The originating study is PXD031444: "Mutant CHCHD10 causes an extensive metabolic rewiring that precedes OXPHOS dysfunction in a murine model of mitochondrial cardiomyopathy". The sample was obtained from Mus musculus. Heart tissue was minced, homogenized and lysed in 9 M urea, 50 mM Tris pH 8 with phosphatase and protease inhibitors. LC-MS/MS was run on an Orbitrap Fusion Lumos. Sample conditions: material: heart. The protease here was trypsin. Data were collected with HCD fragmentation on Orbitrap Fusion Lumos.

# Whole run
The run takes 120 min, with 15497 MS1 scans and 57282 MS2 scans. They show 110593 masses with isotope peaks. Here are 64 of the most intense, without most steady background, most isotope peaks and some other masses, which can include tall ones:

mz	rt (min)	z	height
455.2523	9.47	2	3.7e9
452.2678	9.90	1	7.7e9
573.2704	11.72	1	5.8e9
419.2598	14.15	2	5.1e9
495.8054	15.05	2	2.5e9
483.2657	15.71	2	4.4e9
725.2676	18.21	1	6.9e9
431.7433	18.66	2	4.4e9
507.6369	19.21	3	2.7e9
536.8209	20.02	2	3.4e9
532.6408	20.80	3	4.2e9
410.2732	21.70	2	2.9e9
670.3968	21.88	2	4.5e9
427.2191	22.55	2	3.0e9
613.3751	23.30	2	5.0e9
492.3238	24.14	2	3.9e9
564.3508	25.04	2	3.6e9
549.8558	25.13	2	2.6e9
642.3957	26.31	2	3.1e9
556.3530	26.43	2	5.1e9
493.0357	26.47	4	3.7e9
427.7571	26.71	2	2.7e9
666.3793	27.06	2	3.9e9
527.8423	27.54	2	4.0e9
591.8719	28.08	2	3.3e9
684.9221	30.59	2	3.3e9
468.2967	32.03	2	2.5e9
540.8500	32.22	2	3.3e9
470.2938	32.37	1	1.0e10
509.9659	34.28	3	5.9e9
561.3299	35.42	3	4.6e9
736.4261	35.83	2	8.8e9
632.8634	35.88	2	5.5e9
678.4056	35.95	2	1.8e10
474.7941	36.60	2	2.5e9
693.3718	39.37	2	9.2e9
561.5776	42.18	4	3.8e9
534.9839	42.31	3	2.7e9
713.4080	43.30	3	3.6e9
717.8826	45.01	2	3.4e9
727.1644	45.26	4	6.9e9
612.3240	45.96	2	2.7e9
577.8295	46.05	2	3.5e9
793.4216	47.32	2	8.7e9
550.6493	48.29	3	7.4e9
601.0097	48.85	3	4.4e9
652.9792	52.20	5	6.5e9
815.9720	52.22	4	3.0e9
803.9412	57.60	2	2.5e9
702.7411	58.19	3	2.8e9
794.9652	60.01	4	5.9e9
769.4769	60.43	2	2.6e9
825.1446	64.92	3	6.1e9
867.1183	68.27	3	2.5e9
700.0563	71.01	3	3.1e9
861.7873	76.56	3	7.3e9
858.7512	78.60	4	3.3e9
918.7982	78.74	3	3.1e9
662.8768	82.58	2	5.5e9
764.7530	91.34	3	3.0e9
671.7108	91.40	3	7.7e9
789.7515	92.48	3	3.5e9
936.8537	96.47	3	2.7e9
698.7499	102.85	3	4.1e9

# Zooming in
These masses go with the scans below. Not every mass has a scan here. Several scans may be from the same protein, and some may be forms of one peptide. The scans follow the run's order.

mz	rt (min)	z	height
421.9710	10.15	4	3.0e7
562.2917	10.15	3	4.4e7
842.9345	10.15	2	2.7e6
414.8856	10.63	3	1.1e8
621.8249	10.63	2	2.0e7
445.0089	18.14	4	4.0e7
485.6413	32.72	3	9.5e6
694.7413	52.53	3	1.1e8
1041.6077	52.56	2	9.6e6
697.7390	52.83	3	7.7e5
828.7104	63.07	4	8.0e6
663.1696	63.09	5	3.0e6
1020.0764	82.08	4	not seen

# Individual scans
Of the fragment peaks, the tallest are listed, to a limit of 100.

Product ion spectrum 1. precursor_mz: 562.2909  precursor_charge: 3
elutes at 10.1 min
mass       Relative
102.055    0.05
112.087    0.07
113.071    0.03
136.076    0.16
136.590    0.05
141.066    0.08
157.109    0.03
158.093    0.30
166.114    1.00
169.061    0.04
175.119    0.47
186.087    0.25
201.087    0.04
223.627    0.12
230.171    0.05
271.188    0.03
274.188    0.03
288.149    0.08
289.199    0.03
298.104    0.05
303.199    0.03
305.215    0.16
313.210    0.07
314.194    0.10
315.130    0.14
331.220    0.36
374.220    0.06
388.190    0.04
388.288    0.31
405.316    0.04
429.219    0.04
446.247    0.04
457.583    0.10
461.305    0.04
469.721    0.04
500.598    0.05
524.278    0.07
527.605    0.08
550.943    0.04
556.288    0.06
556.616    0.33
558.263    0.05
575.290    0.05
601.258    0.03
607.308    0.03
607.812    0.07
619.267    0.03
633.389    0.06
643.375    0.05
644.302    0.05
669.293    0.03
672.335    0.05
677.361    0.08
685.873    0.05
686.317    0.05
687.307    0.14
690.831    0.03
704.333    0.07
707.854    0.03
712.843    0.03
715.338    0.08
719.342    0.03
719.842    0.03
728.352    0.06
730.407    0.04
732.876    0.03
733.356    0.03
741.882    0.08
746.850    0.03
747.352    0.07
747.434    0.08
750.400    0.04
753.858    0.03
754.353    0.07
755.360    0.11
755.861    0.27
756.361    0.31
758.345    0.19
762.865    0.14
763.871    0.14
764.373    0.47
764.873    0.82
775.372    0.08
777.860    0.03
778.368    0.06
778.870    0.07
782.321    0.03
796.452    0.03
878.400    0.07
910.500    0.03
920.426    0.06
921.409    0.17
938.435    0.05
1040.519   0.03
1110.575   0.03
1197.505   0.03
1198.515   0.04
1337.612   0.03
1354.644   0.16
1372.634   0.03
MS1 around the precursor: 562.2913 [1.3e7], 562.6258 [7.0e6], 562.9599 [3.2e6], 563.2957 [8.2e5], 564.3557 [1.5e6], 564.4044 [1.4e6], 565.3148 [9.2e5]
Annotation:
- 175.119: y1 +R
- 331.220: y2 +R
- 166.114: y2²⁺
- 446.247: y3 +D
- 223.627: y3²⁺
- 575.290: y4 +E
- 288.149: y4²⁺
- 704.333: y5 +E
- 775.372: y6 +A
- 388.190: y6²⁺
- 938.435: y7 +Y
- 469.721: y7²⁺
- 685.873: y8²⁺ +K[TMTpro]
- 457.583: y8³⁺
- 750.400: y9²⁺ +E
- 500.598: y9³⁺
- 524.278: y10³⁺ +A
- 186.087: b2 +NA
- 315.130: b3 +E
- 747.434: b4 +K[TMTpro]
- 374.220: b4²⁺
- 910.500: b5 +Y
- 1110.575: b7 +AE
- 1354.644: b9 +ED
- 157.109: y1-H2O
- 313.210: y2-H2O
- 314.194: y2-NH3
- 429.219: y3-NH3
- 558.263: y4-NH3
- 686.317: y5-H2O
- 687.307: y5-NH3
- 758.345: y6-NH3
- 920.426: y7-H2O
- 921.409: y7-NH3
- 677.361: y8-NH3²⁺
- 741.882: y9-NH3²⁺
- 169.061: b2-NH3
- 298.104: b3-NH3
- 730.407: b4-NH3
- 1337.612: b9-NH3
- 158.093: a2
- 556.288: p-H2O³⁺
- 556.616: p-NH3³⁺
- 201.087: internal AE
- 633.389: internal AEK[TMTpro]
- 796.452: internal AEK[TMTpro]Y
- 102.055: imm(E)
- 112.087: imm(R-NH3)
- 136.076: imm(Y)
- 305.215: intact tag
Possible identities:
1. NAEK[TMTpro]YAEEDRR 99%
Protein: Stress-70 protein, mitochondrial (Hspa9, P38647)

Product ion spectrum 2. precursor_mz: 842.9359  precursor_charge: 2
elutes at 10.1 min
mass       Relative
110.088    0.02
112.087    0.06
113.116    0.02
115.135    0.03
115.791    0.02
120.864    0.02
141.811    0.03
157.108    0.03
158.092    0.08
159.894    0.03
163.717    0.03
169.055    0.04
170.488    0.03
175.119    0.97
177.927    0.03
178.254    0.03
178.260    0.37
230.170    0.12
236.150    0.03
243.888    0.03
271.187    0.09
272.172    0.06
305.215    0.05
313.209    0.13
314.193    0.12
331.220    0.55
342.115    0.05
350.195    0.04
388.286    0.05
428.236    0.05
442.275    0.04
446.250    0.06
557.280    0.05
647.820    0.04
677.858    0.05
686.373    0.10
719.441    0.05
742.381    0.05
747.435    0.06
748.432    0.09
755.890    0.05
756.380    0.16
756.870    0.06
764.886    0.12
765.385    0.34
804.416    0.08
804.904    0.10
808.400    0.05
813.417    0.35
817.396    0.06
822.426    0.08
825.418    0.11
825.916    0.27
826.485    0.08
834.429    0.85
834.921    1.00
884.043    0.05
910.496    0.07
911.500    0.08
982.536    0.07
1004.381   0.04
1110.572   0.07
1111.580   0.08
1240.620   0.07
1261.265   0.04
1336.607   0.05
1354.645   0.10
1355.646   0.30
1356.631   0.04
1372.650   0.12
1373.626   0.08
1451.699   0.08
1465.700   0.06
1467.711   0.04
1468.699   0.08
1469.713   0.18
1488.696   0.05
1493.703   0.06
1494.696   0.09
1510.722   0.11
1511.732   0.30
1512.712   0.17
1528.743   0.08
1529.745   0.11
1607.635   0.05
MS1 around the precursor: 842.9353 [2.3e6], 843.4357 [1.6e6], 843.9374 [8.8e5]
The same neutral mass as scan 1, in a different charge state and at about the same time. Shared peaks include scan 1's b4, b5, b7, b9, y1, y2 and y3.
Annotation:
- 175.119: y1 +R
- 331.220: y2 +R
- 446.250: y3 +D
- 747.435: b4
- 910.496: b5 +Y
- 1110.572: b7 +AE
- 1354.645: b9 +ED
- 1510.722: b10 +R
- 755.890: b10²⁺
- 157.108: y1-H2O
- 313.209: y2-H2O
- 314.193: y2-NH3
- 428.236: y3-H2O
- 557.280: y4-H2O
- 1493.703: b10-NH3
- 158.092: a2
- 719.441: a4
- 834.429: p-NH3²⁺
- 112.087: imm(R-NH3)
- 305.215: intact tag
- 1111.580: b7 isotope
- 1494.696: b10-NH3 isotope
Possible identities:
1. NAEK[TMTpro]YAEEDRR 99%
Protein: Stress-70 protein, mitochondrial (Hspa9, P38647)

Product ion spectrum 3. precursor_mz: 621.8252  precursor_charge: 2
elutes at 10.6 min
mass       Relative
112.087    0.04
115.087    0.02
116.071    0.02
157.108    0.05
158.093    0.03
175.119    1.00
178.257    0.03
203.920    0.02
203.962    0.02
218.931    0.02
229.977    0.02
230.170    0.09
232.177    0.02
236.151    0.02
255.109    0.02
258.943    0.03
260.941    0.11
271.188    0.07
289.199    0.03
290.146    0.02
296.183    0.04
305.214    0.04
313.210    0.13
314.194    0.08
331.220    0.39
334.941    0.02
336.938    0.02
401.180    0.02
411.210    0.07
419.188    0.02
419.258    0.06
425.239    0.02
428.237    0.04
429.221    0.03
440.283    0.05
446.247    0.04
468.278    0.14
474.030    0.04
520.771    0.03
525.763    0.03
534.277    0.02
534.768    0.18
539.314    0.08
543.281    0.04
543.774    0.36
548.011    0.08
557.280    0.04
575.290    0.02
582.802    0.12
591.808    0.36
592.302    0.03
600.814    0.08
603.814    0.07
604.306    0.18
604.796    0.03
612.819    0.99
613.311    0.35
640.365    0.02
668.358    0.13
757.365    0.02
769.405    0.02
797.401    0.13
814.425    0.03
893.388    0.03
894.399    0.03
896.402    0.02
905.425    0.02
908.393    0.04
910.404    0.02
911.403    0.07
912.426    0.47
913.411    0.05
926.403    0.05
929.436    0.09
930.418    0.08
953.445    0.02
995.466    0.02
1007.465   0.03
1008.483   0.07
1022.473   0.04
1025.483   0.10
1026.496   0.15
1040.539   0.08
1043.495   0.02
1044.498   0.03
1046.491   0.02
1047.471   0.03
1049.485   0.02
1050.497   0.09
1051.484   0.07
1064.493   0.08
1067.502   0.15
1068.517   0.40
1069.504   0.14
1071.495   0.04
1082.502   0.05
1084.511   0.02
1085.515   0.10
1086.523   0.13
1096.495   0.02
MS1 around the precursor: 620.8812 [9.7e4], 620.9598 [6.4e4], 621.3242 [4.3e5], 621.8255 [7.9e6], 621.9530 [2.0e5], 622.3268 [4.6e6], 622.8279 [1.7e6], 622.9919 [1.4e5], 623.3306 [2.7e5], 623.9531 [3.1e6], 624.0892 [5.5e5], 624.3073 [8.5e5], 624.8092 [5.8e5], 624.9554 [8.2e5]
Relative to scan 1, the neutral mass is about 442.22 Da lighter. Recurring here: that scan's y1, y2, y3 and y4. Shifted by that mass: scan 1's b5 to 468.278 (b1 here), b7 to 668.358 (b3 here), b9 to 912.426 (b5 here).
Annotation:
- 175.119: y1 +R
- 331.220: y2 +R
- 446.247: y3 +D
- 575.290: y4 +E
- 468.278: b1 +[TMTpro]-Y
- 539.314: b2 +A
- 668.358: b3 +E
- 797.401: b4 +E
- 912.426: b5 +D
- 534.768: b6²⁺ +R
- 157.108: y1-H2O
- 158.093: y1-NH3
- 313.210: y2-H2O
- 314.194: y2-NH3
- 428.237: y3-H2O
- 429.221: y3-NH3
- 557.280: y4-H2O
- 757.365: y6-H2O
- 525.763: b6-H2O²⁺
- 440.283: a1
- 640.365: a3
- 769.405: a4
- 612.819: p-H2O²⁺
- 613.311: p-NH3²⁺
- 401.180: internal EDR
- 112.087: imm(R-NH3)
- 305.214: intact tag
Possible identities:
1. [TMTpro]-YAEEDRR 95%
Protein: Stress-70 protein, mitochondrial (Hspa9, P38647)

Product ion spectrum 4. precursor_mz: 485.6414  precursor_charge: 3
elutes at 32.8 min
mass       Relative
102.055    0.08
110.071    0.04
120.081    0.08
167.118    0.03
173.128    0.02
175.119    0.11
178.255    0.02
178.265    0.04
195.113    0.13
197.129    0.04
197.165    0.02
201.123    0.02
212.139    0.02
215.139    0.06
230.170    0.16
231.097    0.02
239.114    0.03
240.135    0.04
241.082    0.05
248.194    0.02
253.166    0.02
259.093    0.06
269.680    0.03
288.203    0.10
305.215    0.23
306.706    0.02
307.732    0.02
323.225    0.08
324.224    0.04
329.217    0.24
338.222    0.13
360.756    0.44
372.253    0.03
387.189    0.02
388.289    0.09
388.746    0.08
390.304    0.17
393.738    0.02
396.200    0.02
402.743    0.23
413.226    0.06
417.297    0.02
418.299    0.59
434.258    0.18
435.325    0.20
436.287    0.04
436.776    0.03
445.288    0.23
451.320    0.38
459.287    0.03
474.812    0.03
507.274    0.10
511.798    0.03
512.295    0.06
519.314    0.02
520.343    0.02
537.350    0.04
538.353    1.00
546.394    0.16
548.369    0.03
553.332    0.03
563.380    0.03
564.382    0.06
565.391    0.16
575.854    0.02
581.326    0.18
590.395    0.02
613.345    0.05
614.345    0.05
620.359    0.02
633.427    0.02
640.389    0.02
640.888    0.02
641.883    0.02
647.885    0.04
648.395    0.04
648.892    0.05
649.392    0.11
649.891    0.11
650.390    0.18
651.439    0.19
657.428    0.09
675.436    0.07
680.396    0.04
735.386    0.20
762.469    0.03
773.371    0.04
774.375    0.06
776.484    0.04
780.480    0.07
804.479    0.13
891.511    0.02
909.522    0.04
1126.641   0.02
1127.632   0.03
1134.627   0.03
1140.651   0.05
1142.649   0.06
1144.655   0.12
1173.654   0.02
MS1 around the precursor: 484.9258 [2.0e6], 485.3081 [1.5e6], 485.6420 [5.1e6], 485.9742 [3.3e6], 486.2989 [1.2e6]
Annotation:
- 451.320: y1 +K[TMTpro]
- 538.353: y2 +S
- 269.680: y2²⁺
- 651.439: y3 +I
- 780.480: y4 +E
- 909.522: y5 +E
- 546.394: b2 +LK[TMTpro]
- 675.436: b3 +E
- 338.222: b3²⁺
- 804.479: b4 +E
- 402.743: b4²⁺
- 459.287: b5²⁺ +I
- 520.343: y2-H2O
- 633.427: y3-H2O
- 762.469: y4-H2O
- 891.511: y5-H2O
- 657.428: b3-H2O
- 329.217: b3-H2O²⁺
- 393.738: b4-H2O²⁺
- 776.484: a4
- 102.055: imm(E)
- 305.215: intact tag
Possible identities:
1. LK[TMTpro]EEISK[TMTpro] 95%
Protein: Stress-70 protein, mitochondrial (Hspa9, P38647)

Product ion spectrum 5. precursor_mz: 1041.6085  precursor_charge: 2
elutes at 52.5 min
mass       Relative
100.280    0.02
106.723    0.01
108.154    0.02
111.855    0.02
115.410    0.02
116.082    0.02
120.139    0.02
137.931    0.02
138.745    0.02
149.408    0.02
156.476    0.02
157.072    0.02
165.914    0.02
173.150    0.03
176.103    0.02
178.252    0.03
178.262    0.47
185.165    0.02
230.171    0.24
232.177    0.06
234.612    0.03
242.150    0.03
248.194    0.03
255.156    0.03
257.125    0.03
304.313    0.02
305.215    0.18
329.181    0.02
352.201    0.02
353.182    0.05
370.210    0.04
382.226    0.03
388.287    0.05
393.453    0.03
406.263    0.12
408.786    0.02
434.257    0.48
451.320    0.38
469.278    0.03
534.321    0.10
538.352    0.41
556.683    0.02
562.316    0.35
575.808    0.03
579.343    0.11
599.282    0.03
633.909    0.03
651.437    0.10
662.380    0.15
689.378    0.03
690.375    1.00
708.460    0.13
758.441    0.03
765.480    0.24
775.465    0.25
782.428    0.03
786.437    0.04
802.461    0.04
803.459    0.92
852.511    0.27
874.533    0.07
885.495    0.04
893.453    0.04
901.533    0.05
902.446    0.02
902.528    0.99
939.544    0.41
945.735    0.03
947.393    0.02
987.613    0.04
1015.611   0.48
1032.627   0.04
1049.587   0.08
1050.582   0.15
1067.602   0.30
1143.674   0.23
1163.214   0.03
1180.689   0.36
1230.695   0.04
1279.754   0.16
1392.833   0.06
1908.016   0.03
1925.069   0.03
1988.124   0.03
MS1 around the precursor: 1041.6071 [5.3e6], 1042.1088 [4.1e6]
Annotation:
- 451.320: y1 +K[TMTpro]
- 538.352: y2 +S
- 651.437: y3 +L
- 708.460: y4 +G
- 765.480: y5 +G
- 852.511: y6 +S
- 939.544: y7 +S
- 1067.602: y8 +Q
- 1180.689: y9 +I
- 1279.754: y10 +V
- 1392.833: y11 +I
- 434.257: b1 +[TMTpro]-E
- 562.316: b2 +Q
- 690.375: b3 +Q
- 803.459: b4 +I
- 902.528: b5 +V
- 1015.611: b6 +I
- 1143.674: b7 +Q
- 1230.695: b8 +S
- 1049.587: y8-H2O
- 1050.582: y8-NH3
- 786.437: b4-NH3
- 885.495: b5-NH3
- 406.263: a1
- 534.321: a2
- 662.380: a3
- 775.465: a4
- 874.533: a5
- 987.613: a6
- 242.150: internal QI
- 257.125: internal QQ
- 329.181: internal IQS
- 370.210: internal QQI
- 469.278: internal QQIV
- 305.215: intact tag
Possible identities:
1. [TMTpro]-EQQIVIQSSGGLSK[TMTpro] 99%
Protein: Stress-70 protein, mitochondrial (Hspa9, P38647)

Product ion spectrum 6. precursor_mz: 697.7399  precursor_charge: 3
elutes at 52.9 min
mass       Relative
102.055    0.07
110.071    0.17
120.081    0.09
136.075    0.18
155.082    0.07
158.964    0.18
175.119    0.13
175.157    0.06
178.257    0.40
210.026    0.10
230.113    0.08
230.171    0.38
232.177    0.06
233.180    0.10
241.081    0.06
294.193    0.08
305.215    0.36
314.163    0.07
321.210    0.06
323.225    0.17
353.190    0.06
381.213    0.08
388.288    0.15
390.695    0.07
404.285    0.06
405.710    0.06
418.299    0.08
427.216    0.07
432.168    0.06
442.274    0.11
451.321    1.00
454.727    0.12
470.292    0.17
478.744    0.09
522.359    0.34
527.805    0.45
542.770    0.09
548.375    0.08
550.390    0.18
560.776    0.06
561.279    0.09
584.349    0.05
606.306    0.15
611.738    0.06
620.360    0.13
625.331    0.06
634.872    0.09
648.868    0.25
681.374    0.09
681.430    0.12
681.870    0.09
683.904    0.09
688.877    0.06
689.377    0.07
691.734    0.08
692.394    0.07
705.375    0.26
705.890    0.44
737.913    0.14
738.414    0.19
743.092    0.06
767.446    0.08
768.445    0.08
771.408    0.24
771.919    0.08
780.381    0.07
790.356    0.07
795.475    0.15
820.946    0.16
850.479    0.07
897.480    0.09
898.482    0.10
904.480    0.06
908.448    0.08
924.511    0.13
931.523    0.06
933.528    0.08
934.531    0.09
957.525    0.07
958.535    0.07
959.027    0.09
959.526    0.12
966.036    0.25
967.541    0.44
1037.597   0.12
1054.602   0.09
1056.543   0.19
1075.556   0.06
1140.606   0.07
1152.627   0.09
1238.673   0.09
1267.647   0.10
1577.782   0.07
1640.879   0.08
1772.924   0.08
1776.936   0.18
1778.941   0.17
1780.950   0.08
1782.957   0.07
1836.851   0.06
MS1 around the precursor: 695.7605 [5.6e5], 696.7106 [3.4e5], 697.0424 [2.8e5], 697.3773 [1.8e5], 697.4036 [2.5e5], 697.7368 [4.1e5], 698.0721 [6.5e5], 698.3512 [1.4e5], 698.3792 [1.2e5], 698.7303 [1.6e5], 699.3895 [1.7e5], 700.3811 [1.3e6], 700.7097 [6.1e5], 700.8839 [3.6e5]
Annotation:
- 451.321: y1 +K[TMTpro]
- 550.390: y2 +V
- 681.430: y3 +M
- 795.475: y4 +N
- 924.511: y5 +E
- 1037.597: y6 +I
- 1152.627: y7 +D
- 1267.647: y8 +D
- 850.479: y9²⁺ +K[TMTpro]
- 470.292: b3²⁺ +[TMTpro]-SK[TMTpro]D
- 1054.602: b4 +D
- 527.805: b4²⁺
- 584.349: b5²⁺ +I
- 648.868: b6²⁺ +E
- 705.890: b7²⁺ +N
- 771.408: b8²⁺ +M
- 1640.879: b9 +V
- 820.946: b9²⁺
- 625.331: y8-H2O²⁺
- 691.734: p-H2O³⁺
- 102.055: imm(E)
- 305.215: intact tag
Possible identities:
1. [TMTpro]-SK[TMTpro]DDIENMVK[TMTpro] 99%
Protein: Stress-70 protein, mitochondrial (Hspa9, P38647)

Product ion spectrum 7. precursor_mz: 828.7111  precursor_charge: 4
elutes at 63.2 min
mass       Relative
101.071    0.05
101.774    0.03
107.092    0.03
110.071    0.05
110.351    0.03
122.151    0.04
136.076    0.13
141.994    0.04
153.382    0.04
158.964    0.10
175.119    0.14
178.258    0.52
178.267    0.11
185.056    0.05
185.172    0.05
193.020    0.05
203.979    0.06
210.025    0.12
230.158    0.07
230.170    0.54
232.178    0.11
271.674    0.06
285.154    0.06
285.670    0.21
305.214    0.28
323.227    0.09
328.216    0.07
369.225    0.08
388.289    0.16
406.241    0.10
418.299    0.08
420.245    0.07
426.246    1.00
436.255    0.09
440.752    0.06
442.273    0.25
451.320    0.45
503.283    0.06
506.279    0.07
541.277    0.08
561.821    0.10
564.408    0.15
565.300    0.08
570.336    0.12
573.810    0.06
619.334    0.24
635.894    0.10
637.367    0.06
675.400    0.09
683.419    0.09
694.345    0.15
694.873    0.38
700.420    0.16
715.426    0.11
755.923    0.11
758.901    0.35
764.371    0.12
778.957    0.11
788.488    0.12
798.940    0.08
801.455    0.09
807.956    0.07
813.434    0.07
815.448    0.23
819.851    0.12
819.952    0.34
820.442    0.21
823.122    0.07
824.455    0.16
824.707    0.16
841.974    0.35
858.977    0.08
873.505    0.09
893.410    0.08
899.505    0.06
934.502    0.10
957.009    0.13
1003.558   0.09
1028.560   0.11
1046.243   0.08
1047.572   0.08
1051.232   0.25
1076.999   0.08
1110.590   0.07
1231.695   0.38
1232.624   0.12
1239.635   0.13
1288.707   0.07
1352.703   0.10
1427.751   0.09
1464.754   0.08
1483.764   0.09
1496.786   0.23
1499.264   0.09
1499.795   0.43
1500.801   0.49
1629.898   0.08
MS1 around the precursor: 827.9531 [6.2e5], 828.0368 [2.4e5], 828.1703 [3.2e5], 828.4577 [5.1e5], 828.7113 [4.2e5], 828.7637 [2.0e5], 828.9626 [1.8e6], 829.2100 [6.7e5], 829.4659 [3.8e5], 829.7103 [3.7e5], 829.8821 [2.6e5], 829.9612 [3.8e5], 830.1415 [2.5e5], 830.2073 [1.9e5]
Annotation:
- 451.320: y1 +K[TMTpro]
- 564.408: y2 +L
- 635.894: y5²⁺ +C[Carbamidomethyl]NK[TMTpro]
- 700.420: y6²⁺ +E
- 841.974: y9²⁺ +PAD
- 873.505: y14³⁺
- 436.255: b1 +[TMTpro]-M
- 565.300: b2 +E
- 694.345: b3 +E
- 637.367: b5²⁺ +FK[TMTpro]
- 694.873: b6²⁺ +D
- 758.901: b7²⁺ +Q
- 1629.898: b8 +L
- 815.448: b8²⁺
- 899.505: b10²⁺ +PA
- 957.009: b11²⁺ +D
- 1499.795: b7-NH3
- 824.455: p-NH3⁴⁺
- 101.071: imm(Q)
- 305.214: intact tag
- 824.707: p-NH3⁴⁺ isotope
- 1500.801: b7-NH3 isotope
Possible identities:
1. [TMTpro]-MEEFK[TMTpro]DQLPADEC[Carbamidomethyl]NK[TMTpro]LK[TMTpro] 99%
Protein: Stress-70 protein, mitochondrial (Hspa9, P38647)
Likely interfering peptide: [TMTpro]-LEQLSAGLDGPPR [z=2] - y1 175.119, y3 369.225, y4 426.246, y5 541.277, b3 675.400, b4 788.488, y11 1110.590, b9 1231.695, y12 1239.635, b10 1288.707

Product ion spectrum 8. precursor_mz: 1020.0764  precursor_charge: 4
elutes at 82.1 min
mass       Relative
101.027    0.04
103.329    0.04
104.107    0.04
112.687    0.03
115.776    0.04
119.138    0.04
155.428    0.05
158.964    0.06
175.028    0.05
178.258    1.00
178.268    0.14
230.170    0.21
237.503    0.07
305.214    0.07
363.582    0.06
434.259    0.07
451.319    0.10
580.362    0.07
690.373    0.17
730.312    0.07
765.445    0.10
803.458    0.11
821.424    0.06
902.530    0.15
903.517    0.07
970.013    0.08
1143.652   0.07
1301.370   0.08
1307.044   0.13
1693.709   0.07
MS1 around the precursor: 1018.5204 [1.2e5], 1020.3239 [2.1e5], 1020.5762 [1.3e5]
Relative to scan 5, the neutral mass is about 1995.07 Da heavier. The peaks in common include that scan's b1, b3, b4, b5, b7 and y1.
Annotation:
- 451.319: y1 +K[TMTpro]
- 580.362: y2 +E
- 765.445: y4 +NA
- 434.259: b1 +[TMTpro]-E
- 690.373: b3 +QQ
- 803.458: b4 +I
- 902.530: b5 +V
- 1143.652: b7 +IQ
- 305.214: intact tag
Possible identities:
1. [TMTpro]-EQQIVIQSSGGLSK[TMTpro]DDIENMVK[TMTpro]NAEK[TMTpro] 90%
Protein: Stress-70 protein, mitochondrial (Hspa9, P38647)

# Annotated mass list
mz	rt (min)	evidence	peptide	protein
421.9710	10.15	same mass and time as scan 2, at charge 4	NAEK[TMTpro]YAEEDRR	Hspa9
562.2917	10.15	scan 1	NAEK[TMTpro]YAEEDRR	Hspa9
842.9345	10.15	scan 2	NAEK[TMTpro]YAEEDRR	Hspa9
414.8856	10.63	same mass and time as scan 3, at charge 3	[TMTpro]-YAEEDRR	Hspa9
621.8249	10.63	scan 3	[TMTpro]-YAEEDRR	Hspa9
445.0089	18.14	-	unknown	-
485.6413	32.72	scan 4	LK[TMTpro]EEISK[TMTpro]	Hspa9
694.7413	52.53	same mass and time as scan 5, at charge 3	[TMTpro]-EQQIVIQSSGGLSK[TMTpro]	Hspa9
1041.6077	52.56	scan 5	[TMTpro]-EQQIVIQSSGGLSK[TMTpro]	Hspa9
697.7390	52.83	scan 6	[TMTpro]-SK[TMTpro]DDIENMVK[TMTpro]	Hspa9
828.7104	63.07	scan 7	[TMTpro]-MEEFK[TMTpro]DQLPADEC[Carbamidomethyl]NK[TMTpro]LK[TMTpro]	Hspa9
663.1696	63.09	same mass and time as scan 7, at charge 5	[TMTpro]-MEEFK[TMTpro]DQLPADEC[Carbamidomethyl]NK[TMTpro]LK[TMTpro]	Hspa9
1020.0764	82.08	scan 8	[TMTpro]-EQQIVIQSSGGLSK[TMTpro]DDIENMVK[TMTpro]NAEK[TMTpro]	Hspa9

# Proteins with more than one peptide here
- Scans 1, 2, 3, 4, 5, 6, 7 and 8: 7 peptides of Stress-70 protein, mitochondrial (Hspa9, P38647). These scans cover residues 542-574 and 596-617 of its 679 residues.